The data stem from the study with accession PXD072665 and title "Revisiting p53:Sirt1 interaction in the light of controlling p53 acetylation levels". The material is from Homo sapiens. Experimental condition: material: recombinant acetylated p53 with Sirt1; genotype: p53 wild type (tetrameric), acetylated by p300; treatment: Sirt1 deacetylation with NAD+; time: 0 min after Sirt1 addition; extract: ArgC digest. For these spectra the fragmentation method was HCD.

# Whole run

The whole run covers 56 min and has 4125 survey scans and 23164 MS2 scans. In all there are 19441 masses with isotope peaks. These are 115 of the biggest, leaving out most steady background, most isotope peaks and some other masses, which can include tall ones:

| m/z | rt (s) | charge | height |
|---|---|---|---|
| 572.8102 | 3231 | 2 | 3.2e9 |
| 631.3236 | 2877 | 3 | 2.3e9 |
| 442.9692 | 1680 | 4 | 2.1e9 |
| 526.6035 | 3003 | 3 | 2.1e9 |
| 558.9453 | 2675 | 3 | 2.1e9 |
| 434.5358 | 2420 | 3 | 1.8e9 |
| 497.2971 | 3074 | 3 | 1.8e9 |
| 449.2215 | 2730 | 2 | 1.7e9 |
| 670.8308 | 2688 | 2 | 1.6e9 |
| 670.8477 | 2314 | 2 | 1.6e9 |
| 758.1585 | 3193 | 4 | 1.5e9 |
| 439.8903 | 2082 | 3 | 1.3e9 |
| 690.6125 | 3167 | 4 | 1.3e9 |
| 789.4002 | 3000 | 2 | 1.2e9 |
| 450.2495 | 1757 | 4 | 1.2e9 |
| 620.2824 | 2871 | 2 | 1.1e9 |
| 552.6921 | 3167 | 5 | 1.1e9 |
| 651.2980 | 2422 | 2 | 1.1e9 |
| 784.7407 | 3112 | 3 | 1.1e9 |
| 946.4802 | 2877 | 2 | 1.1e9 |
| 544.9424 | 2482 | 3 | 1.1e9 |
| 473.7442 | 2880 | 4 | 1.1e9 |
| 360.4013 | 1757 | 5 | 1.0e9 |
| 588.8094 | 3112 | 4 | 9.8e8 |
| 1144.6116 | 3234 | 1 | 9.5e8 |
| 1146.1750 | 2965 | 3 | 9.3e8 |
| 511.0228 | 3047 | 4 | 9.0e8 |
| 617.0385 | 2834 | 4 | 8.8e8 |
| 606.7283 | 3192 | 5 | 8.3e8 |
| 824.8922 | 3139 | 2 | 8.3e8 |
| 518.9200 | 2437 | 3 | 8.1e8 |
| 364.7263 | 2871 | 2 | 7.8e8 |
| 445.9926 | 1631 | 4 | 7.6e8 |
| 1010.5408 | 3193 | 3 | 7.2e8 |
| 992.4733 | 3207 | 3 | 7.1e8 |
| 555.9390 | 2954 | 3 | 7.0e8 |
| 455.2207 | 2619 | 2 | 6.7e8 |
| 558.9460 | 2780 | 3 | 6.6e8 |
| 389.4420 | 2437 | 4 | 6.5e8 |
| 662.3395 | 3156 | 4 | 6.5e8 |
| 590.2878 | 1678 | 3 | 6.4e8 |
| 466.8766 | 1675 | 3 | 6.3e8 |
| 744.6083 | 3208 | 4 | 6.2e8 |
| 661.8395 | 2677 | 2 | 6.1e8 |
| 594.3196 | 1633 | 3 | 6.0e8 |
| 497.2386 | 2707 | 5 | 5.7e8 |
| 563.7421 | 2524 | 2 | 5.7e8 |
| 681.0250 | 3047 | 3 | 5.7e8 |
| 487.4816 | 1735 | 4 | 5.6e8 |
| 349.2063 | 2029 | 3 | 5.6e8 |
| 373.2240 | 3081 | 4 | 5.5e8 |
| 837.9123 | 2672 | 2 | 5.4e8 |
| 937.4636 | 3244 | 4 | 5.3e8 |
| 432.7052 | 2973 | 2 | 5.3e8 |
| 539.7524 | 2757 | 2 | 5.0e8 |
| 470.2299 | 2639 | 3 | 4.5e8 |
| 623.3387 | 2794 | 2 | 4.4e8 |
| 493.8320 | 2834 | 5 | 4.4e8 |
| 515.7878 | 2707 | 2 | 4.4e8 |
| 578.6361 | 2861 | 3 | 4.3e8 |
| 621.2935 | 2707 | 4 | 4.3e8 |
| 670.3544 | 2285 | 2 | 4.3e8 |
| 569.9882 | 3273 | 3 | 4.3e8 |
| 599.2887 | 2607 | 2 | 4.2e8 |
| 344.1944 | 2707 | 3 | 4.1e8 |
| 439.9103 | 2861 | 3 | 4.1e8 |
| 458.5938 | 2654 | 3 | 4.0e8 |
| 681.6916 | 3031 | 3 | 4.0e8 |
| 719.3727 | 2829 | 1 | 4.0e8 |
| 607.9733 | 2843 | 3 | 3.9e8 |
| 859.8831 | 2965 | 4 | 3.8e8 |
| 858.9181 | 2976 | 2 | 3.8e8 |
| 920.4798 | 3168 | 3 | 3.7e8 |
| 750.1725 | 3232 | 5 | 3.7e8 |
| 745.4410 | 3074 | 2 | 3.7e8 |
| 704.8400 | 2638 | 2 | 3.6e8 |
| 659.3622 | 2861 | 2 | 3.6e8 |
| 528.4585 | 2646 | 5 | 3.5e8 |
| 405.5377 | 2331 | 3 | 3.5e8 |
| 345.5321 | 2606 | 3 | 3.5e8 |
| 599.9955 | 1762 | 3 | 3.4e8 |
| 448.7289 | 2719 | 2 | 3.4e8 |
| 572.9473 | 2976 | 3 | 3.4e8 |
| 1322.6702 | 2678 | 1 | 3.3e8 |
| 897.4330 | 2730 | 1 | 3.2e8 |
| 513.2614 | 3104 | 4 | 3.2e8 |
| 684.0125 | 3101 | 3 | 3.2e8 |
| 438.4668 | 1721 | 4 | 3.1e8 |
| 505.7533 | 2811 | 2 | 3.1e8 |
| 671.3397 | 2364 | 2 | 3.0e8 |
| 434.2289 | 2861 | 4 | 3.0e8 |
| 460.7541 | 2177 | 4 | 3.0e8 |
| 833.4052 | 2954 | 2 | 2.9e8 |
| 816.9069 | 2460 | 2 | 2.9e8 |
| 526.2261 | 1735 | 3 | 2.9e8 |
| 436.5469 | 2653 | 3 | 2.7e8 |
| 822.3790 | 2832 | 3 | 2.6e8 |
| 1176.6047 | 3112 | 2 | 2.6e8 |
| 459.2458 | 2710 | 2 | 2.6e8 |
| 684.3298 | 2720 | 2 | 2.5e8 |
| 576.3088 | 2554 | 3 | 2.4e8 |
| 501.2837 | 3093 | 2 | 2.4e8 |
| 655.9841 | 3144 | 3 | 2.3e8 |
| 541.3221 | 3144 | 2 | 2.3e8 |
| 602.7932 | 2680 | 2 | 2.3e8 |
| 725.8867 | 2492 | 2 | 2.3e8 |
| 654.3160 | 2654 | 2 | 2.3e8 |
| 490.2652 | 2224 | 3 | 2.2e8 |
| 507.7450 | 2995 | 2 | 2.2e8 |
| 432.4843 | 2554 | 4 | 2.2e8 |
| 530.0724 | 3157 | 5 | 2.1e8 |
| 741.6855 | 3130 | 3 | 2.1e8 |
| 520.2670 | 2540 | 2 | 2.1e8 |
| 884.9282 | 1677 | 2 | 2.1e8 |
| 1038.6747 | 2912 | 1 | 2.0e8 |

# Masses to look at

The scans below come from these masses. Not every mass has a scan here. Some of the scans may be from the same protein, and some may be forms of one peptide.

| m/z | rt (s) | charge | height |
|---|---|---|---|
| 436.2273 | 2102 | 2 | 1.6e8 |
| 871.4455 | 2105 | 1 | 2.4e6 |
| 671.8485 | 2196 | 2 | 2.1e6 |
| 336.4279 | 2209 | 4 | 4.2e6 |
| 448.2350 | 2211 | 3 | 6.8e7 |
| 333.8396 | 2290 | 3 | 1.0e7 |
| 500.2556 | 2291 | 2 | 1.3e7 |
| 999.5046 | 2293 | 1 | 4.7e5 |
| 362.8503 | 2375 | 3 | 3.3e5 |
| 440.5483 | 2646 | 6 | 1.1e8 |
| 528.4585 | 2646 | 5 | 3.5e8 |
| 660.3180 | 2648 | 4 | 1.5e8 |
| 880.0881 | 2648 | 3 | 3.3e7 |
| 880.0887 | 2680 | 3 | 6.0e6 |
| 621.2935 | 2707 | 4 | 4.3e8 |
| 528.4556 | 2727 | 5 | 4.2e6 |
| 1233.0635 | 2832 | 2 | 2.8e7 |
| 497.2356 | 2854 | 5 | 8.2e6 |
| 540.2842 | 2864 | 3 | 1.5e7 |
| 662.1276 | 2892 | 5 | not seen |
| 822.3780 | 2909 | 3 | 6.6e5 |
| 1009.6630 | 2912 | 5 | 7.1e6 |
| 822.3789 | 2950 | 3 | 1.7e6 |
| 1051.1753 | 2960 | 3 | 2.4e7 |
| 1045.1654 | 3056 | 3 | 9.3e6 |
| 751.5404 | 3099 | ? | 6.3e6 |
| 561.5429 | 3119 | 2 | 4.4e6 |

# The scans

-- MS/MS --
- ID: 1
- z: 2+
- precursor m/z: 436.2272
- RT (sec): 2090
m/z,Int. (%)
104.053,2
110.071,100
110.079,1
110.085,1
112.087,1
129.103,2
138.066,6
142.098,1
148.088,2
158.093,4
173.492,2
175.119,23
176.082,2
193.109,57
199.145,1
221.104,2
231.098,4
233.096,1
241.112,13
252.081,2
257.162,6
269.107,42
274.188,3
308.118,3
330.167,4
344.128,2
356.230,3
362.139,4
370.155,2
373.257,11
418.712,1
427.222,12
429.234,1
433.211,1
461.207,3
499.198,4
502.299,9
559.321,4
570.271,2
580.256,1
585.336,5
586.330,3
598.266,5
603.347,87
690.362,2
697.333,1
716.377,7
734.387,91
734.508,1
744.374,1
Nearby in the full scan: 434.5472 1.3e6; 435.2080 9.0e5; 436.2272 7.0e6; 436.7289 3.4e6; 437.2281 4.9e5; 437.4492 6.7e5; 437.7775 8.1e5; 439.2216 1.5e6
Candidate sequences:
#1 HMTEVVR 99%
Source protein: Cellular tumor antigen p53 (TP53, P04637)
Peaks accounted for: Imm-H 110.071 | y6 734.387 | y5 603.347 | b2 269.107 | y1 175.119 | a2 241.112 | precursor-H2O 2+ 427.222 | y3 373.257 | y4 502.299 | y6-H2O 716.377 | y2-NH3 257.162 | y5-H2O 585.336 | b5 598.266 | internal TEV 330.167 | internal MTE 362.139 | b4 499.198 | internal TE 231.098 | y1-NH3 158.093 | y3-NH3 356.230 | internal MTEV 461.207 | y2 274.188 | internal MTE-H2O 344.128 | a5 570.271 | b3 370.155 | Imm-M 104.053 | b6 697.333 | internal MT 233.096 | internal TEVV 429.234 | b5-H2O 580.256 | Imm-R-NH3 112.087 | internal VV 199.145

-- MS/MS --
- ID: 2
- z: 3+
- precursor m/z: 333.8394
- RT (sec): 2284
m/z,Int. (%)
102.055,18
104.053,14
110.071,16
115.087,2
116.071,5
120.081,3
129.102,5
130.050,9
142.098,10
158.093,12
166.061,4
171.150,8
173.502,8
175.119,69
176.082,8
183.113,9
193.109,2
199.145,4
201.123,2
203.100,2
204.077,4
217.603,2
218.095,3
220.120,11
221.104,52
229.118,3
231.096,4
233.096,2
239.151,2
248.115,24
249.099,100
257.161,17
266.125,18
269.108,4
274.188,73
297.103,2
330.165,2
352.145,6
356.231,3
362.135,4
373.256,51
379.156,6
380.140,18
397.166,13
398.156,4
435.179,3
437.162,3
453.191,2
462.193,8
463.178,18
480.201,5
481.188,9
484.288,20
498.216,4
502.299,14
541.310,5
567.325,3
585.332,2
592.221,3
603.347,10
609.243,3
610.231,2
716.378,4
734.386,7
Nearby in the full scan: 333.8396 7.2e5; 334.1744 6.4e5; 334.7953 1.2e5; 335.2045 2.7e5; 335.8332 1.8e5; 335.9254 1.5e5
Against scan 1, this peptide measures about 128.06 Da heavier. The peaks in common include that scan's y1, y2, y3, y4, y5 and y6. Moved by the same mass: that scan's b2 to 397.166 (b3 here), b3 to 498.216 (b4 here).
Candidate sequences:
#1 QHMTEVVR 99%
Source protein: Cellular tumor antigen p53 (TP53, P04637)
Peaks accounted for: b2-NH3 249.099 | y2 274.188 | y1 175.119 | y3 373.256 | b2-H2O 248.115 | y4-H2O 484.288 | b3-NH3 380.140 | Imm-E 102.055 | b2 266.125 | y2-NH3 257.161 | Imm-H 110.071 | y4 502.299 | Imm-M 104.053 | b3 397.166 | y1-NH3 158.093 | y5 603.347 | b4-NH3 481.188 | internal VV-CO 171.150 | y6 734.386 | b3-H2O 379.156 | b4-H2O 480.201 | internal VV 199.145 | y6-H2O 716.378 | internal TE 231.096 | internal HM 269.108 | b4 498.216 | y3-NH3 356.231 | b5-H2O 609.243 | internal EV 229.118 | internal EV-CO 201.123 | internal MT 233.096 | b5-NH3 610.231 | internal TEV 330.165 | y5-H2O 585.332

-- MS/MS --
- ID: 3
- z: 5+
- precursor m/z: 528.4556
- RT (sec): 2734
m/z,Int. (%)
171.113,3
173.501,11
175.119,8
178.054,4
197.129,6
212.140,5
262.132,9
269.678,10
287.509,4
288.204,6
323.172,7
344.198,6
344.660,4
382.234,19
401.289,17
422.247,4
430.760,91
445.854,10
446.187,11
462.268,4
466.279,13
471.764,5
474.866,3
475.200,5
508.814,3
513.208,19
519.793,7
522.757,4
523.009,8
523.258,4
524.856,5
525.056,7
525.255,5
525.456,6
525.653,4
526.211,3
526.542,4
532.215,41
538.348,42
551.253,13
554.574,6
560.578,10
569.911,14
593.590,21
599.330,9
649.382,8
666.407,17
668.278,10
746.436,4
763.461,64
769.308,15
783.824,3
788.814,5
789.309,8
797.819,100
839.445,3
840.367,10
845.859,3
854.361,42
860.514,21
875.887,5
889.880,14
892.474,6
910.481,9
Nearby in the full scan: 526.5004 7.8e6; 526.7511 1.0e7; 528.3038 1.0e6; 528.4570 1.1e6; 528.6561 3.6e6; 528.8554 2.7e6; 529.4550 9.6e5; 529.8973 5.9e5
Candidate sequences:
#1 RC(cam)PHHERC(cam)SDSDGLAPPQHLIR 99%
Source protein: Cellular tumor antigen p53 (TP53, P04637)
Peaks accounted for: b13 2+ 797.819 | y7 2+ 430.760 | y6 763.461 | b14 2+ 854.361 | y4 538.348 | b13 3+ 532.215 | y7 860.514 | b15 3+ 593.590 | b12 3+ 513.208 | y6 2+ 382.234 | y3 401.289 | y5 666.407 | b12 2+ 769.308 | b14 3+ 569.911 | b15 2+ 889.880 | y8 2+ 466.279 | b4 551.253 | internal ERC(cam) 446.187 | b10 3+ 445.854 | b10 2+ 668.278 | y4 2+ 269.678 | y1 175.119 | y5-NH3 649.382 | b13-NH3 2+ 789.309 | precursor-NH3 5+ 525.056 | internal PPQ 323.172 | y2 288.204 | precursor-NH3 5+ 2nd isotope 525.456 | precursor-NH3 5+ isotope 525.255 | precursor-H2O 5+ 524.856 | b11 3+ isotope 475.200 | b13-H2O 2+ 788.814 | y6-NH3 746.436 | a4 523.258 | b5 2+ 344.660 | y7 3+ 287.509 | y7-NH3 2+ 422.247 | precursor-NH3 5+ 3rd isotope 525.653 | internal GL 171.113 | b11 3+ 474.866

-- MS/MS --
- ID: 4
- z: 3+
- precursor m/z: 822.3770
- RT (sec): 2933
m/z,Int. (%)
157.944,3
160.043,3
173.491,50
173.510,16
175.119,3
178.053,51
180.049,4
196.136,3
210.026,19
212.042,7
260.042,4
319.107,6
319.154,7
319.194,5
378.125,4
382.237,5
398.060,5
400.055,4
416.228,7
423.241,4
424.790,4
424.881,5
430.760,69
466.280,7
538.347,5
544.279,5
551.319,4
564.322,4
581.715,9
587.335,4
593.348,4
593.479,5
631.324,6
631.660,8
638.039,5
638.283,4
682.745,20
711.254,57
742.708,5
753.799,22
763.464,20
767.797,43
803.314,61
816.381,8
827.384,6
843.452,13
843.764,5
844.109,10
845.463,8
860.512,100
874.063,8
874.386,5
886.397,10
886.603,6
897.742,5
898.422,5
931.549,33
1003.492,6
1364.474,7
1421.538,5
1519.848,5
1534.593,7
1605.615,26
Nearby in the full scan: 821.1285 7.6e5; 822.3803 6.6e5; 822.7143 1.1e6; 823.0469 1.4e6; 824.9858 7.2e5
Candidate sequences:
#1 C(pyrocam)PHHERC(cam)SDSDGLAPPQHLIR 40%
Source protein: Cellular tumor antigen p53 (TP53, P04637), if the peptide is right
Peaks accounted for: y7 860.512 | y7 2+ 430.760 | b14 2+ 803.314 | b12 2+ 711.254 | b13 2+ 767.797 | y8 931.549 | b14 1605.615 | y6 763.464 | b11 2+ 682.745 | b9 2+ 581.715 | precursor-H2O 3+ 816.381 | b11 1364.474 | b13 1534.593 | y8 2+ 466.280 | y4 538.347 | y6 2+ 382.237 | b3 378.125 | y1 175.119

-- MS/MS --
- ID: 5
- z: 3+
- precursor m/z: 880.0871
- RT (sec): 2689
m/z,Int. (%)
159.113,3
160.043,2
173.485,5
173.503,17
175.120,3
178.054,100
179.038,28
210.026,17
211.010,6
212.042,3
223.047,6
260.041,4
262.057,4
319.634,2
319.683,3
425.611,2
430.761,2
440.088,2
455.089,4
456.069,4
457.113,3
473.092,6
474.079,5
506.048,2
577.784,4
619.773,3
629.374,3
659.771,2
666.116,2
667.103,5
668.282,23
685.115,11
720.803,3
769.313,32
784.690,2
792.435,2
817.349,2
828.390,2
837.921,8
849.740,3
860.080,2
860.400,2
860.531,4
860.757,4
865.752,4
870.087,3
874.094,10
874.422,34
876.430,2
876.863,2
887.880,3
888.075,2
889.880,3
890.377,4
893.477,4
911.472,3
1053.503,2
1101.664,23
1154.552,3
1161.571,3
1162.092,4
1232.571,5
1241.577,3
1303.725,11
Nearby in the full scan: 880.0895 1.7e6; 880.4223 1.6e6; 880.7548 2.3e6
Same neutral mass as scan 3, at another charge. The peaks in common include that scan's b10 2+, b12 2+, b15 2+, y1, y7 and y7 2+.
Candidate sequences:
#1 RC(cam)PHHERC(cam)SDSDGLAPPQHLIR 90%
Source protein: Cellular tumor antigen p53 (TP53, P04637)
Peaks accounted for: precursor-NH3 3+ 874.422 | b12 2+ 769.313 | b10 2+ 668.282 | y10 1101.664 | y12 1303.725 | precursor-H2O 3+ 874.094 | b21 2+ 1232.571 | y7 860.531 | b15 2+ isotope 890.377 | y21 2+ 1241.577 | y1 175.120 | y20 2+ 1161.571 | b15 2+ 889.880 | y16 2+ 911.472 | y7 2+ 430.761 | b10-NH3 2+ 659.771 | b6 817.349

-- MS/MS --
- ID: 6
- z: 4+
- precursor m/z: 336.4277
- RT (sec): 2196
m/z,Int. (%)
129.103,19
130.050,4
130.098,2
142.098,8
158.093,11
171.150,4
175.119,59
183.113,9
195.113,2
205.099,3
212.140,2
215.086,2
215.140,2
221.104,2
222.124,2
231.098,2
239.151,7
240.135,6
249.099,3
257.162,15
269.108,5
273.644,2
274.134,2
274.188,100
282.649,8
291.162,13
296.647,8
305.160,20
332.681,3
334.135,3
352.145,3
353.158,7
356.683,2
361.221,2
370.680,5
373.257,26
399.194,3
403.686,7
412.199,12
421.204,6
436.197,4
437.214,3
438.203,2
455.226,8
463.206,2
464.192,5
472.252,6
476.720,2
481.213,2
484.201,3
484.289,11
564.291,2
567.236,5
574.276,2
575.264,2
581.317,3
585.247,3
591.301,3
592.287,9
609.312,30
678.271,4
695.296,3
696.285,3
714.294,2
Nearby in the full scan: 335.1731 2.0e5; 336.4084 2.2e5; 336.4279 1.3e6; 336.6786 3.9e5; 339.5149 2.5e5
Against scan 2, this peptide measures about 343.19 Da heavier. Shared peaks include scan 2's y1, y2 and y3. Moved by the same mass: scan 2's b2 to 609.312 (b5 here).
Candidate sequences:
#1 KQSQHMTEVVR 99%
Source protein: Cellular tumor antigen p53 (TP53, P04637)
Peaks accounted for: y2 274.188 | y1 175.119 | b5 609.312 | y3 373.257 | b5 2+ 305.160 | b2 257.162 | b7-H2O 2+ 412.199 | y1-NH3 158.093 | y4-H2O 484.289 | b5-NH3 592.287 | b5-NH3 2+ 296.647 | b4-NH3 455.226 | internal SQH 353.158 | b2-H2O 239.151 | b2-NH3 240.135 | b4 472.252 | b7 2+ 421.204 | internal HM 269.108 | b6 2+ 370.680 | a5 581.317 | b5-H2O 591.301 | internal SQHM 484.201 | b8-H2O 2+ 476.720 | internal TE 231.098

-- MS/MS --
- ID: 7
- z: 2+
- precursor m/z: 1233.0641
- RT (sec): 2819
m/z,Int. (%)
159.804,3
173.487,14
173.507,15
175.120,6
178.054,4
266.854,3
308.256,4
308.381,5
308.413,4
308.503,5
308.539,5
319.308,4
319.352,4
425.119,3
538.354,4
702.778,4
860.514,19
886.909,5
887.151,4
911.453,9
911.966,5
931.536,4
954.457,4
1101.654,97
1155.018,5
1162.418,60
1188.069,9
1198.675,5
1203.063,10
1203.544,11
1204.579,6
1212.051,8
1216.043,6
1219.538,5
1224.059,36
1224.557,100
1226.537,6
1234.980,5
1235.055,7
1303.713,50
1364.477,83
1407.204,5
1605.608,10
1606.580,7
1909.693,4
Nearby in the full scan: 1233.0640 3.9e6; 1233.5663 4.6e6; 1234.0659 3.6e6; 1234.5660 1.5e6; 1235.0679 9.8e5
Candidate sequences:
#1 C(pyrocam)PHHERC(cam)SDSDGLAPPQHLIR 35%
Source protein: Cellular tumor antigen p53 (TP53, P04637), if the peptide is right
Peaks accounted for: precursor-NH3 2+ 1224.557 | y10 1101.654 | b11 1364.477 | b9 1162.418 | y12 1303.713 | precursor-H2O 2+ 1224.059 | y7 860.514 | b14 1605.608 | y16 2+ 911.453 | y1 175.120 | y11-H2O 1198.675 | y8 931.536 | y4 538.354

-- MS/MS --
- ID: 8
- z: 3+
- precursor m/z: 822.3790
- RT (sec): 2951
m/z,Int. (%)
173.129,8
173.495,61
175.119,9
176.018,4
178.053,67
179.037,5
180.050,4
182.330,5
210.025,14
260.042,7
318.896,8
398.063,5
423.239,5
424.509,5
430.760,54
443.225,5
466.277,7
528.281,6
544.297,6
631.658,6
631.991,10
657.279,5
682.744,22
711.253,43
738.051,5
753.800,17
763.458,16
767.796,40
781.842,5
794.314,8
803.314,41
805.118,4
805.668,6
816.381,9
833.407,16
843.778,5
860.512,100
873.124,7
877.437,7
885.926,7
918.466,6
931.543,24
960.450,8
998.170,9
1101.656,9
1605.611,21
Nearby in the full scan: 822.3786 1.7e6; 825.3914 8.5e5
Candidate sequences:
#1 C(pyrocam)PHHERC(cam)SDSDGLAPPQHLIR 35%
Source protein: Cellular tumor antigen p53 (TP53, P04637), if the peptide is right
Peaks accounted for: y7 860.512 | y7 2+ 430.760 | b12 2+ 711.253 | b14 2+ 803.314 | b13 2+ 767.796 | y8 931.543 | b11 2+ 682.744 | b14 1605.611 | y6 763.458 | y15 2+ 833.407 | y1 175.119 | precursor-H2O 3+ 816.381 | y10 1101.656 | b14-H2O 2+ 794.314 | y8 2+ 466.277

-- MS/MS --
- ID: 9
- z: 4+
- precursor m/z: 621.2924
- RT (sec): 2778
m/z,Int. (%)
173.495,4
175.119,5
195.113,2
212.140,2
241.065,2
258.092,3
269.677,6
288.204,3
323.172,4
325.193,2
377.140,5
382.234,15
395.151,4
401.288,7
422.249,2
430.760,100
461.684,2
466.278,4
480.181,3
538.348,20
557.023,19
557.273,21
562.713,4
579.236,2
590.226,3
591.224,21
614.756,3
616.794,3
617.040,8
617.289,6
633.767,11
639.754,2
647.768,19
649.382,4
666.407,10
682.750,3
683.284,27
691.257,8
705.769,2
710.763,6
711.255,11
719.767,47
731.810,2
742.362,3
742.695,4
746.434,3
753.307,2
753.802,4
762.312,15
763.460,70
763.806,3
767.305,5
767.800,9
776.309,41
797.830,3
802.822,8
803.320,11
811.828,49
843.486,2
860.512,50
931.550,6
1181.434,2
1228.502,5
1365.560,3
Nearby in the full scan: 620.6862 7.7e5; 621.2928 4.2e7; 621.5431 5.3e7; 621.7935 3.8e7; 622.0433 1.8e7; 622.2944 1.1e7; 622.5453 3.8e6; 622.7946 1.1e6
Relative to scan 5, the neutral mass is about 156.10 Da lighter. Recurring here: that scan's y1, y7 and y7 2+. Moved by the same mass, divided by the ion's charge: that scan's b10 2+ to 590.226 (b9 2+ here), b12 2+ to 691.257 (b11 2+ here), b15 2+ to 811.828 (b14 2+ here).
Candidate sequences:
#1 C(cam)PHHERC(cam)SDSDGLAPPQHLIR 99%
Source protein: Cellular tumor antigen p53 (TP53, P04637)
Peaks accounted for: y7 2+ 430.760 | y6 763.460 | y7 860.512 | b14 2+ 811.828 | b12 2+ 719.767 | b13 2+ 776.309 | y19 4+ isotope 557.273 | y4 538.348 | y19 4+ 557.023 | y6 2+ 382.234 | b14-NH3 2+ 803.320 | b12-NH3 2+ 711.255 | y5 666.407 | b13-NH3 2+ 767.800 | precursor-NH3 4+ 617.040 | b14-H2O 2+ 802.822 | b11 2+ 691.257 | y3 401.288 | precursor-NH3 4+ isotope 617.289 | y8 931.550 | b12-H2O 2+ 710.763 | y4 2+ 269.677 | b13-H2O 2+ 767.305 | y1 175.119 | b3-H2O 377.140 | internal PPQ 323.172 | y19 3+ isotope 742.695 | b3 395.151 | y5-NH3 649.382 | y8 2+ 466.278 | b9 2+ 590.226 | b2 258.092 | precursor-H2O 4+ 616.794 | y2 288.204 | b12 3+ 480.181 | y19 3+ 742.362 | y6-NH3 746.434 | internal PP 195.113 | y7-NH3 2+ 422.249 | y7-NH3 843.486 | y5-NH3 2+ 325.193

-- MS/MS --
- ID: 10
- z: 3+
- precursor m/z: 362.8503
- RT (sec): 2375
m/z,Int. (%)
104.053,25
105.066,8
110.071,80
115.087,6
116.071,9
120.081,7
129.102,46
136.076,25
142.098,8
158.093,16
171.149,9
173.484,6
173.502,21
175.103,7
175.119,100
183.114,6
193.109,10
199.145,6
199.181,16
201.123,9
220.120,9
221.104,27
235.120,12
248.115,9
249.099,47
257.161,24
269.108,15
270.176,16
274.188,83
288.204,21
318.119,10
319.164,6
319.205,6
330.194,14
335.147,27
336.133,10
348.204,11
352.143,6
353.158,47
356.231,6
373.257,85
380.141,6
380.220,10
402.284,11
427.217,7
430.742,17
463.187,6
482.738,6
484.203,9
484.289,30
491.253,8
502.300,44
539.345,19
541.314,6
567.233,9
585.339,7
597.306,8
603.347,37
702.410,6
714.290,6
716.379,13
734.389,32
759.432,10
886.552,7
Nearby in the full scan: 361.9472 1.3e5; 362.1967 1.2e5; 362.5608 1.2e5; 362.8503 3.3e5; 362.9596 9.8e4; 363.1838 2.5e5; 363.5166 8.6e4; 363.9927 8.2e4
Compared with scan 2, the neutral mass is about 87.03 Da heavier. The peaks in common include scan 2's y1, y2, y3, y4, y5 and y6. Moved by the same mass: scan 2's b2 to 353.158 (b3 here), b3 to 484.203 (b4 here).
Candidate sequences:
#1 SQHMTEVVR 99%
Source protein: Cellular tumor antigen p53 (TP53, P04637)
Peaks accounted for: y1 175.119 | y3 373.257 | y2 274.188 | Imm-H 110.071 | b3 353.158 | y4 502.300 | y5 603.347 | y6 734.389 | y4-H2O 484.289 | b3-H2O 335.147 | Imm-M 104.053 | y2-NH3 257.161 | y1-NH3 158.093 | internal HM 269.108 | y6-H2O 716.379 | b3-NH3 336.133 | b5-H2O 567.233 | b4 484.203 | internal VV-CO 171.149 | y8-H2O 2+ 491.253 | y5-H2O 585.339 | internal VV 199.145 | b6 714.290 | y3-NH3 356.231

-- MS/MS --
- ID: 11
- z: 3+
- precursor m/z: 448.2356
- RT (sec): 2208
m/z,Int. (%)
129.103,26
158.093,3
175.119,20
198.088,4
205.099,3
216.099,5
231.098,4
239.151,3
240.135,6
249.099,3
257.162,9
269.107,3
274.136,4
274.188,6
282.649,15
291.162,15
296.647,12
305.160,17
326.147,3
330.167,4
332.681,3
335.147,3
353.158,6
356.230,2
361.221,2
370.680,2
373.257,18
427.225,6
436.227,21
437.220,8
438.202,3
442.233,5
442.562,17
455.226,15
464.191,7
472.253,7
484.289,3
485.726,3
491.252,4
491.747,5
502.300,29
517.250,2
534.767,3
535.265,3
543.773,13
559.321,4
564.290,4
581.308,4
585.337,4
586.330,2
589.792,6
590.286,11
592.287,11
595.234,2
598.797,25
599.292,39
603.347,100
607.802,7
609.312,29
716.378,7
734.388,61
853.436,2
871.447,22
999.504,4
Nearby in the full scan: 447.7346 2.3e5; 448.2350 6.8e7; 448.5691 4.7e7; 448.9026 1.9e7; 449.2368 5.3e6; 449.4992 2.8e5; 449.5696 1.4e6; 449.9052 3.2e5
The same neutral mass as scan 6, at another charge and at about the same time. Recurring here: scan 6's b2, b4, b5, b5 2+, b6 2+, y1, y2 and y3.
Candidate sequences:
#1 KQSQHMTEVVR 99%
Source protein: Cellular tumor antigen p53 (TP53, P04637)
Peaks accounted for: y5 603.347 | y6 734.388 | y10-NH3 2+ 599.292 | y4 502.300 | b5 609.312 | y10-H2O 2+ 598.797 | y7 871.447 | y7 2+ 436.227 | y1 175.119 | y3 373.257 | b5 2+ 305.160 | precursor-NH3 3+ 442.562 | b4-NH3 455.226 | y9 2+ 543.773 | b5-NH3 2+ 296.647 | b5-NH3 592.287 | b2 257.162 | y10 2+ 607.802 | b4 472.253 | y6-H2O 716.378 | b2-NH3 240.135 | internal SQH 353.158 | y7-H2O 2+ 427.225 | y2 274.188 | y8-NH3 2+ 491.747 | internal QS 216.099 | precursor-H2O 3+ 442.233 | y8 999.504 | y5-H2O 585.337 | y8-H2O 2+ 491.252 | internal TEV 330.167 | internal QS-H2O 198.088 | internal TE 231.098 | b9 2+ 535.265 | b2-H2O 239.151 | internal HM 269.107 | y4-H2O 484.289 | y1-NH3 158.093 | internal SQH-H2O 335.147 | y9-H2O 2+ 534.767 | b8 2+ 485.726 | y3-NH3 356.230 | y7-H2O 853.436 | b6 2+ 370.680

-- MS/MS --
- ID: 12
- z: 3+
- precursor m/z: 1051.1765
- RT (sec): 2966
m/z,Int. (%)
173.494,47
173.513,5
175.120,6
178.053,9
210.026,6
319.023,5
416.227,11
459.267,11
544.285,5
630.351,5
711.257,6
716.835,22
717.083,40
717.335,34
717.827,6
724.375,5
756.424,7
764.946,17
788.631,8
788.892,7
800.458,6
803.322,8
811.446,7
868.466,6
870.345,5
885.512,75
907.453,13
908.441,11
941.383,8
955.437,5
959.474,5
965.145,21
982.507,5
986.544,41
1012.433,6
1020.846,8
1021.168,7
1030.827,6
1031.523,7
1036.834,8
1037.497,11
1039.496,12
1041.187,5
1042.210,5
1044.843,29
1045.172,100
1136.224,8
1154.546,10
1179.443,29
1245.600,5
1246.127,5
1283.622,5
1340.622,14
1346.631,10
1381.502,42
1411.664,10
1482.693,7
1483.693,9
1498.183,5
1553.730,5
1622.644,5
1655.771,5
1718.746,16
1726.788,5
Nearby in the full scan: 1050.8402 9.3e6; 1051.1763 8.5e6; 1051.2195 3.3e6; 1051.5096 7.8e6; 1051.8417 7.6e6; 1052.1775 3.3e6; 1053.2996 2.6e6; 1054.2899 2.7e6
Candidate sequences:
#1 C(cam)PHHERC(cam)SDSDGLAPPQHLIRVEGNLR selected as M+1 60%
Source protein: Cellular tumor antigen p53 (TP53, P04637), if the peptide is right
Peaks accounted for: precursor-NH3 3+ 1045.172 | y16 2+ 885.512 | b11 1381.502 | y18 2+ 986.544 | precursor-H2O 3+ 1044.843 | b9 1179.443 | y25 3+ 965.145 | y13 2+ 764.946 | y4 459.267 | b23 2+ 1346.631 | y13-NH3 2+ 756.424 | b12-NH3 2+ 711.257 | y1 175.120 | y14 2+ 800.458 | b14 1622.644

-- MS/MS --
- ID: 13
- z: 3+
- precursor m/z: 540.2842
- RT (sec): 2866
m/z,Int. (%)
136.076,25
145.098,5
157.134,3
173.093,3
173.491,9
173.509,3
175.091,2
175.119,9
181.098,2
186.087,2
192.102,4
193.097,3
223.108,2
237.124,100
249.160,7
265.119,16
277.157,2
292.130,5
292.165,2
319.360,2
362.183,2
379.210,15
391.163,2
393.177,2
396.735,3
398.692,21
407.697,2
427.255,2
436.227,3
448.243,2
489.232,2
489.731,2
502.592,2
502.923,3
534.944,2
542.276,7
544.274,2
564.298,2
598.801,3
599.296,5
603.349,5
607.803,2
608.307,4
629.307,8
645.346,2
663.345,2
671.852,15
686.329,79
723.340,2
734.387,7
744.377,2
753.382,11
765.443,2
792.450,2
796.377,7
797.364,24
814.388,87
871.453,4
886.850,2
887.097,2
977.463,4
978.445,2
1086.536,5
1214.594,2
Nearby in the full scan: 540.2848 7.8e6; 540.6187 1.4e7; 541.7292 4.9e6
Compared with scan 11, this peptide measures about 276.15 Da heavier. Shared peaks include scan 11's y1, y5, y6, y7, y7 2+ and y10 2+.
Candidate sequences:
#1 IYKQSQHMTEVVR 99%
Source protein: Cellular tumor antigen p53 (TP53, P04637)
Peaks accounted for: Imm-Y 136.076 | y11 2+ 671.852 | y12 2+ 753.382 | y1 175.119 | a2 249.160 | y6 734.387 | y5 603.349 | y9 1086.536 | y10-NH3 2+ 599.296 | y7 871.453 | y7 2+ 436.227 | y12 3+ isotope 502.923 | y10-H2O 2+ 598.801 | y12 3+ 502.592 | y12-H2O 2+ 744.377 | y10 2+ 607.803 | y10 1214.594 | b2 277.157 | y11-NH3 2+ 663.345

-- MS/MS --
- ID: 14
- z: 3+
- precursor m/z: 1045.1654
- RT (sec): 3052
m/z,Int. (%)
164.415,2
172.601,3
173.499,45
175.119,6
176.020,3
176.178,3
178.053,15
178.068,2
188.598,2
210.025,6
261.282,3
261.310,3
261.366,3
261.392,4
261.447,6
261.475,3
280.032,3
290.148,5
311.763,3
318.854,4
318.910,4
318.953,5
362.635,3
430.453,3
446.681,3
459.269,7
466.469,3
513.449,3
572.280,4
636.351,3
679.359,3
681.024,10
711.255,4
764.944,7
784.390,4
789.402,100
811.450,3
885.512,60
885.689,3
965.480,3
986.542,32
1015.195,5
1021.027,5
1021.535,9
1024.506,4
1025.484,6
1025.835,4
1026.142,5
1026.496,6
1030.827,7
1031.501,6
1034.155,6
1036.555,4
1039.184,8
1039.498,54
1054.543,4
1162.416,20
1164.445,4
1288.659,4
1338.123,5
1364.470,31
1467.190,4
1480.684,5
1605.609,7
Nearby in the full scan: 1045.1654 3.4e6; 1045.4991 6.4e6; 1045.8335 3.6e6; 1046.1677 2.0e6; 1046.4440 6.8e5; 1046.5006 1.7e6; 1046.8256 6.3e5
Candidate sequences:
#1 C(pyrocam)PHHERC(cam)SDSDGLAPPQHLIRVEGNLR 35%
Source protein: Cellular tumor antigen p53 (TP53, P04637), if the peptide is right
Peaks accounted for: y16 2+ 885.512 | precursor-NH3 3+ 1039.498 | y18 2+ 986.542 | b11 1364.470 | b9 1162.416 | b14 1605.609 | y4 459.269 | y13 2+ 764.944 | y1 175.119 | b23 2+ 1338.123 | b12 2+ 711.255

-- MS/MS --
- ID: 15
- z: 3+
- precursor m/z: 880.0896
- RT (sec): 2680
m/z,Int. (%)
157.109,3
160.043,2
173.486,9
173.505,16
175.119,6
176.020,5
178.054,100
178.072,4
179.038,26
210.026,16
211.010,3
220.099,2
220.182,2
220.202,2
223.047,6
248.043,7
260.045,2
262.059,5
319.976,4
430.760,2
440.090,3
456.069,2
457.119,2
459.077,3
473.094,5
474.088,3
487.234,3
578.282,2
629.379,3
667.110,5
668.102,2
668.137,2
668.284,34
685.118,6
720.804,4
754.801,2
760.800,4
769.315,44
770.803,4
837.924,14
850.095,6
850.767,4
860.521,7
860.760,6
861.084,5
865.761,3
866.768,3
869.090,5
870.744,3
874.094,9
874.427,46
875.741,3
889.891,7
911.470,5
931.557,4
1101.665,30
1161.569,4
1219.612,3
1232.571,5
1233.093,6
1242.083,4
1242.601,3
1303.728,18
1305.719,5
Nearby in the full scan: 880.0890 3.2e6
Same neutral mass as scan 3, at another charge. The peaks in common include scan 3's b10 2+, b12 2+, b15 2+, y1, y7 and y7 2+.
Candidate sequences:
#1 RC(cam)PHHERC(cam)SDSDGLAPPQHLIR 90%
Source protein: Cellular tumor antigen p53 (TP53, P04637)
Peaks accounted for: precursor-NH3 3+ 874.427 | b12 2+ 769.315 | b10 2+ 668.284 | y10 1101.665 | y12 1303.728 | precursor-H2O 3+ 874.094 | b15 2+ 889.891 | y7 860.521 | y1 175.119 | y21-NH3 2+ 1233.093 | b21 2+ 1232.571 | y16 2+ 911.470 | b12-NH3 2+ 760.800 | y8 931.557 | y20 2+ 1161.569 | y1-H2O 157.109 | b7 2+ 487.234 | y7 2+ 430.760

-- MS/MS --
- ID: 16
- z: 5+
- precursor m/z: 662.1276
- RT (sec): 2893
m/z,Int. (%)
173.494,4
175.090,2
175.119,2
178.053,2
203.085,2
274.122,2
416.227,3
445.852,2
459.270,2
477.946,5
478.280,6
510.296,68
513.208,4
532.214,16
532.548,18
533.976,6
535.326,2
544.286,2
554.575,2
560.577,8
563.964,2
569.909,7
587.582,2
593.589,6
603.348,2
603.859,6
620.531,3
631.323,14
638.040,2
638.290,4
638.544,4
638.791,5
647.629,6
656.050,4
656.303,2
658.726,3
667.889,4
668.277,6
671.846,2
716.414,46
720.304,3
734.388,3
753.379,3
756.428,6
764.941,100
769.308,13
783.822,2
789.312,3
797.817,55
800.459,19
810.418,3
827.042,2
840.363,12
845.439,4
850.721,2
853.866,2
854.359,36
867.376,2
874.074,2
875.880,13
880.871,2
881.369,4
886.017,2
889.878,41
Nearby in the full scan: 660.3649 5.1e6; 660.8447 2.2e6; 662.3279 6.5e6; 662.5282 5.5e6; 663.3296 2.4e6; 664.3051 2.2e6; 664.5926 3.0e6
Against scan 15, this peptide measures about 668.35 Da heavier. The peaks in common include scan 15's b10 2+, b12 2+, b15 2+ and y1. Moved by the same mass, divided by the ion's charge: scan 15's y7 2+ to 764.941 (y13 2+ here).
Candidate sequences:
#1 RC(cam)PHHERC(cam)SDSDGLAPPQHLIRVEGNLR 90%
Source protein: Cellular tumor antigen p53 (TP53, P04637)
Peaks accounted for: y13 2+ 764.941 | y13 3+ 510.296 | b13 2+ 797.817 | y12 2+ 716.414 | b15 2+ 889.878 | b14 2+ 854.359 | y14 2+ 800.459 | b13 3+ isotope 532.548 | b13 3+ 532.214 | b12 2+ 769.308 | b14 3+ 569.909 | b15 3+ 593.589 | y13-NH3 2+ 756.428 | b10 2+ 668.277 | y10 2+ 603.859 | y12 3+ isotope 478.280 | y14 3+ 533.976 | y12 3+ 477.946 | b15-NH3 2+ 881.369 | y11 2+ 667.889 | b12 3+ 513.208 | precursor-NH3 5+ 658.726 | b13-NH3 2+ 789.312 | b15-H2O 2+ 880.871 | y1 175.119 | b10 3+ 445.852 | y9 2+ 535.326 | y4 459.270

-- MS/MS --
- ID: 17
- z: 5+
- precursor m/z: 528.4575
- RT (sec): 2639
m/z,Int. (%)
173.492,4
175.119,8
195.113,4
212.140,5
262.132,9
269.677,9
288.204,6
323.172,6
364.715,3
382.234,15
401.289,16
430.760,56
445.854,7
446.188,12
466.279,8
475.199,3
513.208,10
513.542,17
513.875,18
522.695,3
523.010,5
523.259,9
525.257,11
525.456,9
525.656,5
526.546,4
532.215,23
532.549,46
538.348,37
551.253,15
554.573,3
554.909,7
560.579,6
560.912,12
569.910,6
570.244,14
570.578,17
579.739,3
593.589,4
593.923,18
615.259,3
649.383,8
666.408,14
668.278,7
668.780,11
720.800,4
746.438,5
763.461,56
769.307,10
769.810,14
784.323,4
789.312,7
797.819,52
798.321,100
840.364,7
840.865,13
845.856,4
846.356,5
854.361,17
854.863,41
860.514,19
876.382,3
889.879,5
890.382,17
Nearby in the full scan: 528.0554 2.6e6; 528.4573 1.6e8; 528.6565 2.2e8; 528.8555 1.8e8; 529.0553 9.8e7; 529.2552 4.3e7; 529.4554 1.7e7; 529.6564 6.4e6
Same neutral mass as scan 15, at another charge. Shared peaks include that scan's b10 2+, b12 2+, b15 2+, y1, y7 and y7 2+.
Candidate sequences:
#1 RC(cam)PHHERC(cam)SDSDGLAPPQHLIR 99%
Source protein: Cellular tumor antigen p53 (TP53, P04637)
Peaks accounted for: y7 2+ 430.760 | y6 763.461 | b13 2+ 797.819 | y4 538.348 | b13 3+ 532.215 | y7 860.514 | b12 3+ 2nd isotope 513.875 | b12 3+ isotope 513.542 | b14 2+ 854.361 | y3 401.289 | b4 551.253 | y6 2+ 382.234 | b12 2+ isotope 769.810 | y5 666.408 | b10 3+ isotope 446.188 | b10 2+ isotope 668.780 | b12 3+ 513.208 | b12 2+ 769.307 | a4 523.259 | y4 2+ 269.677 | y1 175.119 | y5-NH3 649.383 | y8 2+ 466.279 | b13-NH3 2+ 789.312 | b10 3+ 445.854 | b10 2+ 668.278 | internal PPQ 323.172 | b14 3+ 569.910 | y2 288.204 | b15 2+ 889.879 | y6-NH3 746.438 | b15 3+ 593.589 | internal PP 195.113

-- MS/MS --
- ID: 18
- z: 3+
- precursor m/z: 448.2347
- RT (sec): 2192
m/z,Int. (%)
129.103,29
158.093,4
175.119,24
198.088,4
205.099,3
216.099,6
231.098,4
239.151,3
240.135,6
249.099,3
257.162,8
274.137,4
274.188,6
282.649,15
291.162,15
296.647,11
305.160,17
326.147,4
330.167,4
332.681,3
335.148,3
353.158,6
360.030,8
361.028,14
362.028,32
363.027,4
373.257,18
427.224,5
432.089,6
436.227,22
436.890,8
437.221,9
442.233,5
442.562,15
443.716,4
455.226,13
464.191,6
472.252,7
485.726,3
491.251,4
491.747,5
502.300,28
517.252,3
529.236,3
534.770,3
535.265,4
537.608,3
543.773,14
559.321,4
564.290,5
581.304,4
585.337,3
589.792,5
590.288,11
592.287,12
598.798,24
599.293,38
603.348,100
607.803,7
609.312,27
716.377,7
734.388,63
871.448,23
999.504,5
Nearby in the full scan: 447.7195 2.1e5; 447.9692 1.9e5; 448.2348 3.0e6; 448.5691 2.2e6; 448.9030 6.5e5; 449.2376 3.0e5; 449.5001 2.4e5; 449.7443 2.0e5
Same neutral mass as scan 6, in a different charge state and at about the same time. Recurring here: that scan's b2, b4, b5, b5 2+, y1, y2 and y3.
Candidate sequences:
#1 KQSQHMTEVVR 99%
Source protein: Cellular tumor antigen p53 (TP53, P04637)
Peaks accounted for: y5 603.348 | y6 734.388 | y10-NH3 2+ 599.293 | y4 502.300 | b5 609.312 | y10-H2O 2+ 598.798 | y1 175.119 | y7 871.448 | y7 2+ 436.227 | y3 373.257 | b5 2+ 305.160 | precursor-NH3 3+ 442.562 | y9 2+ 543.773 | b4-NH3 455.226 | b5-NH3 592.287 | b5-NH3 2+ 296.647 | b2 257.162 | y10 2+ 607.803 | y6-H2O 716.377 | b4 472.252 | b2-NH3 240.135 | internal SQH 353.158 | internal QS 216.099 | y2 274.188 | precursor-H2O 3+ 442.233 | y8-NH3 2+ 491.747 | y8 999.504 | y7-H2O 2+ 427.224 | internal TEV 330.167 | internal QS-H2O 198.088 | y8-H2O 2+ 491.251 | y1-NH3 158.093 | b9 2+ 535.265 | internal TE 231.098 | y5-H2O 585.337 | b2-H2O 239.151 | y9-H2O 2+ 534.770 | internal SQH-H2O 335.148 | b8 2+ 485.726

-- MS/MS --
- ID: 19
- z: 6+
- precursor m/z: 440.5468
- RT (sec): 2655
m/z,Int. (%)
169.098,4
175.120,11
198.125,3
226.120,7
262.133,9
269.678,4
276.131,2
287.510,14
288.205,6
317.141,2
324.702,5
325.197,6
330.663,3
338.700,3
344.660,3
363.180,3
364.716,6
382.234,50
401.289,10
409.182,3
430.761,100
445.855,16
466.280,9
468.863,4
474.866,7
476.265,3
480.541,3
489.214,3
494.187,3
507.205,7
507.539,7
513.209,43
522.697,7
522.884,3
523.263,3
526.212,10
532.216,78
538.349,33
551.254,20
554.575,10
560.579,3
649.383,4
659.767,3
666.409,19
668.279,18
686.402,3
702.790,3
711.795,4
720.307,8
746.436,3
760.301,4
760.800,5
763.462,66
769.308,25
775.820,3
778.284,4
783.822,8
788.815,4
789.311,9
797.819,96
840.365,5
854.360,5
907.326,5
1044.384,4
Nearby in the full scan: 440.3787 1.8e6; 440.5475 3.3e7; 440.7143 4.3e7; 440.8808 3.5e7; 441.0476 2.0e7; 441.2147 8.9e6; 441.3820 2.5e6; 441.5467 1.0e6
Same neutral mass as scan 5, at another charge. Shared peaks include that scan's b10 2+, b12 2+, y1 and y7 2+.
Candidate sequences:
#1 RC(cam)PHHERC(cam)SDSDGLAPPQHLIR 99%
Source protein: Cellular tumor antigen p53 (TP53, P04637)
Peaks accounted for: y7 2+ 430.761 | b13 2+ 797.819 | b13 3+ 532.216 | y6 763.462 | y6 2+ 382.234 | b12 3+ 513.209 | y4 538.349 | b12 2+ 769.308 | b4 551.254 | y5 666.409 | b10 2+ 668.279 | b10 3+ 445.855 | y7 3+ 287.510 | y1 175.120 | y3 401.289 | b13-NH3 2+ 789.311 | y8 2+ 466.280 | internal PQ 226.120 | b11 3+ 474.866 | y5-NH3 2+ 325.197 | y2 288.205 | b14 2+ 854.360 | b12-NH3 2+ 760.800 | b13-H2O 2+ 788.815 | y5-NH3 649.383 | b11 2+ 711.795 | y4 2+ 269.678 | internal AP 169.098 | b12-H2O 2+ 760.301 | b10-NH3 2+ 659.767 | internal PQH 363.180 | internal PQ-CO 198.125 | a4 523.263 | b5 2+ 344.660 | b11-H2O 2+ 702.790 | y6-NH3 746.436 | internal PQHL 476.265 | internal PPQHLI 686.402 | b6 2+ 409.182 | b4 2+ 276.131 | b2 317.141

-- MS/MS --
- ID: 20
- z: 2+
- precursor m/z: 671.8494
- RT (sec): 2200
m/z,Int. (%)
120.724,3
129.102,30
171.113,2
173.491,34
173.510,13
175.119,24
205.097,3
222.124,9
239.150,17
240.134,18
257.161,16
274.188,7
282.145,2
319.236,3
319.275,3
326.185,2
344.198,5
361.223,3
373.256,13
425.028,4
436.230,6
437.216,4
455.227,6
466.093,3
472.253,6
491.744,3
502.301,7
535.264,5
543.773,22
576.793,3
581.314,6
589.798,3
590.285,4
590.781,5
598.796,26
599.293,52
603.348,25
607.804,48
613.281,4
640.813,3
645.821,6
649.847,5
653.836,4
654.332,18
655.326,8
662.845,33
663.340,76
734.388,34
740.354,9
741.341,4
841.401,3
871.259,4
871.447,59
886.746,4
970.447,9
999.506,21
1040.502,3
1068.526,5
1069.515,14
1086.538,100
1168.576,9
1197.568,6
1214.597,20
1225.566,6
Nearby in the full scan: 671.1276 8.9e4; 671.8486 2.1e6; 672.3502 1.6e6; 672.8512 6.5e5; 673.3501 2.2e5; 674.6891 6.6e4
Same neutral mass as scan 11, in a different charge state and at about the same time. Shared peaks include that scan's y4, y5, y6, y7, y7 2+, y8, y9 2+ and y10 2+.
Candidate sequences:
#1 KQSQHMTEVVR 99%
Source protein: Cellular tumor antigen p53 (TP53, P04637)
Peaks accounted for: y9 1086.538 | precursor-NH3 2+ 663.340 | y7 871.447 | y10-NH3 2+ 599.293 | y10 2+ 607.804 | y6 734.388 | precursor-H2O 2+ 662.845 | y10-H2O 2+ 598.796 | y5 603.348 | y1 175.119 | y9 2+ 543.773 | y8 999.506 | y10 1214.597 | b2-NH3 240.134 | b2-H2O 239.150 | b2 257.161 | b9 1069.515 | y3 373.256 | b6 740.354 | b10 1168.576 | b8 970.447 | y4 502.301 | y2 274.188 | y7 2+ 436.230 | b4 472.253 | y10-NH3 1197.568 | b4-NH3 455.227 | b9 2+ 535.264 | y9-H2O 1068.526 | b7 841.401 | y8-NH3 2+ 491.744 | b3-H2O 326.185

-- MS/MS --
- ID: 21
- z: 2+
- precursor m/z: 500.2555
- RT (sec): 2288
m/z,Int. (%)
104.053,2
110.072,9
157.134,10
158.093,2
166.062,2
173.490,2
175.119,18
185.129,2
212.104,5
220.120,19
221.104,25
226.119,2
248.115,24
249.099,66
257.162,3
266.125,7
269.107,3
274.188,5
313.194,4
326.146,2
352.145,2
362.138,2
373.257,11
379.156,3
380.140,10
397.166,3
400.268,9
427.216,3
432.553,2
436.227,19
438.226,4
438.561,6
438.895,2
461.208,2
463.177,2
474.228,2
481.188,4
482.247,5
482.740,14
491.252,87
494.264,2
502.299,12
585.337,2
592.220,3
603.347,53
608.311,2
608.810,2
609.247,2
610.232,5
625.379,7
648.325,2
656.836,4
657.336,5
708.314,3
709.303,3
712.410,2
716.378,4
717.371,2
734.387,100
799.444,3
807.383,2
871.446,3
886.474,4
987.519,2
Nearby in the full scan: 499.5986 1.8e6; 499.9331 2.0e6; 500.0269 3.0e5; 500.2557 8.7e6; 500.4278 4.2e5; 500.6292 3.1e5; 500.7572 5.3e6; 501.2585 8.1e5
Same neutral mass as scan 2, in a different charge state and at about the same time. Shared peaks include scan 2's b2, b3, y1, y2, y3, y4, y5 and y6.
Candidate sequences:
#1 QHMTEVVR 99%
Source protein: Cellular tumor antigen p53 (TP53, P04637)
Peaks accounted for: y6 734.387 | precursor-H2O 2+ 491.252 | b2-NH3 249.099 | y5 603.347 | b2-H2O 248.115 | y7 2+ 436.227 | y1 175.119 | y4 502.299 | y3 373.257 | b3-NH3 380.140 | Imm-H 110.072 | b2 266.125 | y2 274.188 | b5-NH3 610.232 | b4-NH3 481.188 | y6-H2O 716.378 | b3-H2O 379.156 | b3 397.166 | b6-NH3 709.303 | y2-NH3 257.162 | b6-H2O 708.314 | y7 871.446 | internal HM 269.107 | b5-H2O 609.247 | y5-H2O 585.337 | b7-H2O 807.383 | internal MTEV 461.208 | y1-NH3 158.093 | internal MTE 362.138 | Imm-M 104.053

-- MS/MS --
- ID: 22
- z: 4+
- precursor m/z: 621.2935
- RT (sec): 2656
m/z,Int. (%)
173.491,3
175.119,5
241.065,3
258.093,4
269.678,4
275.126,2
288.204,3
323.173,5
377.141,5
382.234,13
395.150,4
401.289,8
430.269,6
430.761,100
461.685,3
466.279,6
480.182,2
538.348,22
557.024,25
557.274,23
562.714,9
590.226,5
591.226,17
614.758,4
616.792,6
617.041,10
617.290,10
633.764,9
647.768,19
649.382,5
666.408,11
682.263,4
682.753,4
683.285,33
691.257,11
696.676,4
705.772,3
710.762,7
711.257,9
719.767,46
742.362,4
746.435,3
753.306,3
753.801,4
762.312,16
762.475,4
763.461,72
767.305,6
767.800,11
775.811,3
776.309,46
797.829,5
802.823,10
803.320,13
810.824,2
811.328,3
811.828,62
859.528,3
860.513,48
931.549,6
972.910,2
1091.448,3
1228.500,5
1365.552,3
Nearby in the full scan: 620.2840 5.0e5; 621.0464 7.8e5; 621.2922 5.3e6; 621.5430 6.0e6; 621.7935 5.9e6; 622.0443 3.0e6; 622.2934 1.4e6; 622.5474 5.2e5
The same precursor as scan 9, but 2 min earlier. The peaks in common include scan 9's y6, y6 2+, y7, y7 2+, y8, y8 2+, y19 3+ and y19 4+.
Candidate sequences:
#1 C(cam)PHHERC(cam)SDSDGLAPPQHLIR 99%
Source protein: Cellular tumor antigen p53 (TP53, P04637)
Peaks accounted for: y7 2+ 430.761 | y6 763.461 | b14 2+ 811.828 | y7 860.513 | b12 2+ 719.767 | b13 2+ 776.309 | y19 4+ 557.024 | y19 4+ isotope 557.274 | y4 538.348 | y6 2+ 382.234 | b14-NH3 2+ 803.320 | b11 2+ 691.257 | y5 666.408 | b13-NH3 2+ 767.800 | precursor-NH3 4+ 617.041 | b14-H2O 2+ 802.823 | precursor-NH3 4+ isotope 617.290 | b12-NH3 2+ 711.257 | y3 401.289 | b12-H2O 2+ 710.762 | precursor-H2O 4+ 616.792 | y8 2+ 466.279 | b13-H2O 2+ 767.305 | y8 931.549 | b9 2+ 590.226 | y5-NH3 649.382 | y1 175.119 | internal PPQ 323.173 | b3-H2O 377.141 | y4 2+ 269.678 | y19 3+ 742.362 | b3 395.150 | b2 258.093 | y18 3+ 696.676 | y2 288.204 | y6-NH3 746.435 | internal HH 275.126 | b12 3+ 480.182 | b17 2+ 972.910

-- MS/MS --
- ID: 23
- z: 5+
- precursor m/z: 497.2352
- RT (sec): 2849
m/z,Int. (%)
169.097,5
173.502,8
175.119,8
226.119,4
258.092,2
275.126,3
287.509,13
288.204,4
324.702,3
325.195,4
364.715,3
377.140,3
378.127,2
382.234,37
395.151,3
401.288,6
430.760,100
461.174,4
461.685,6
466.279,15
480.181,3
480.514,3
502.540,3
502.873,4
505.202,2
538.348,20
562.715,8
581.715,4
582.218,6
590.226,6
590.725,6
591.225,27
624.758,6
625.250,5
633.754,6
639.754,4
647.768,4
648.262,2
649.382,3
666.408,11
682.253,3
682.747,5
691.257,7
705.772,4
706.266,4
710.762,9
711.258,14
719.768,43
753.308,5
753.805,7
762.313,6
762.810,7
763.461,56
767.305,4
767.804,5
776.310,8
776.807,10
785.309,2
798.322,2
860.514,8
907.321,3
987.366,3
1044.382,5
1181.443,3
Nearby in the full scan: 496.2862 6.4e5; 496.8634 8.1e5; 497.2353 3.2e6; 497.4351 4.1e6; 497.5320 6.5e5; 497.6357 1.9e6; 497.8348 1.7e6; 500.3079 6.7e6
The same neutral mass as scan 9, in a different charge state. Shared peaks include scan 9's y3, y4, y5, y6, y6 2+, y7, y7 2+ and y8 2+.
Candidate sequences:
#1 C(cam)PHHERC(cam)SDSDGLAPPQHLIR 99%
Source protein: Cellular tumor antigen p53 (TP53, P04637)
Peaks accounted for: y7 2+ 430.760 | y6 763.461 | b12 2+ 719.768 | y6 2+ 382.234 | y4 538.348 | y8 2+ 466.279 | b12-NH3 2+ 711.258 | y7 3+ 287.509 | y5 666.408 | b13 2+ isotope 776.807 | b12-H2O 2+ 710.762 | b13 2+ 776.310 | y7 860.514 | y1 175.119 | b11 2+ 691.257 | y3 401.288 | b9 2+ isotope 590.725 | b9 2+ 590.226 | b11-NH3 2+ 682.747 | internal AP 169.097 | b13-NH3 2+ 767.804 | internal PQ 226.119 | b9-NH3 2+ 581.715 | b13-H2O 2+ 767.305 | y5-NH3 2+ 325.195 | y2 288.204 | b11 3+ 461.174 | b12 3+ isotope 480.514 | b3-H2O 377.140 | b3 395.151 | y5-NH3 649.382 | b12 3+ 480.181 | b11-H2O 2+ 682.253 | internal HH 275.126 | b2 258.092

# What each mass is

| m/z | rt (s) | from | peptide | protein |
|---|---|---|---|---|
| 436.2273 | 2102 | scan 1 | HMTEVVR | TP53 |
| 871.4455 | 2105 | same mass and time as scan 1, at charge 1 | HMTEVVR | TP53 |
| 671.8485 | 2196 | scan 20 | KQSQHMTEVVR | TP53 |
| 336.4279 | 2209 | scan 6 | KQSQHMTEVVR | TP53 |
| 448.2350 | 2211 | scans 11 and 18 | KQSQHMTEVVR | TP53 |
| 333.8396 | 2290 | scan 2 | QHMTEVVR | TP53 |
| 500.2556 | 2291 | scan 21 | QHMTEVVR | TP53 |
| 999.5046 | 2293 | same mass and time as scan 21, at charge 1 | QHMTEVVR | TP53 |
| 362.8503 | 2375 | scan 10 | SQHMTEVVR | TP53 |
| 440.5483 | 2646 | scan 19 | RC(cam)PHHERC(cam)SDSDGLAPPQHLIR | TP53 |
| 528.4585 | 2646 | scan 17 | RC(cam)PHHERC(cam)SDSDGLAPPQHLIR | TP53 |
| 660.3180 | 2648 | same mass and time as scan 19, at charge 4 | RC(cam)PHHERC(cam)SDSDGLAPPQHLIR | TP53 |
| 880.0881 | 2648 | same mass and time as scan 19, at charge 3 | RC(cam)PHHERC(cam)SDSDGLAPPQHLIR | TP53 |
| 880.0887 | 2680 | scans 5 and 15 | RC(cam)PHHERC(cam)SDSDGLAPPQHLIR | TP53 |
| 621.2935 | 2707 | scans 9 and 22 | C(cam)PHHERC(cam)SDSDGLAPPQHLIR | TP53 |
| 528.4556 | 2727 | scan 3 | RC(cam)PHHERC(cam)SDSDGLAPPQHLIR | TP53 |
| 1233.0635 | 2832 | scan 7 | C(pyrocam)PHHERC(cam)SDSDGLAPPQHLIR (only a guess) | TP53, if the peptide is right |
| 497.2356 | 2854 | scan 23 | C(cam)PHHERC(cam)SDSDGLAPPQHLIR | TP53 |
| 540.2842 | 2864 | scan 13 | IYKQSQHMTEVVR | TP53 |
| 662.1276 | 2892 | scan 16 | RC(cam)PHHERC(cam)SDSDGLAPPQHLIRVEGNLR | TP53 |
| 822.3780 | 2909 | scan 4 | C(pyrocam)PHHERC(cam)SDSDGLAPPQHLIR (only a guess) | TP53, if the peptide is right |
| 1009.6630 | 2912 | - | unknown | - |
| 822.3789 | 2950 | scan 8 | C(pyrocam)PHHERC(cam)SDSDGLAPPQHLIR (only a guess) | TP53, if the peptide is right |
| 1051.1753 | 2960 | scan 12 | C(cam)PHHERC(cam)SDSDGLAPPQHLIRVEGNLR selected as M+1 (uncertain) | TP53, if the peptide is right |
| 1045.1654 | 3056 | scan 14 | C(pyrocam)PHHERC(cam)SDSDGLAPPQHLIRVEGNLR (only a guess) | TP53, if the peptide is right |
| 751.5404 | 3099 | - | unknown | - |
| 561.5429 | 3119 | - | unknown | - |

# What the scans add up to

- Scans 1, 2, 3, 5, 6, 9, 10, 11, 13, 15, 16, 17, 18, 19, 20, 21, 22 and 23: 8 peptides of Cellular tumor antigen p53 (TP53, P04637). These scans cover residues 162-202 of its 393 residues. Scans 4, 7, 8, 12 and 14 may belong here too.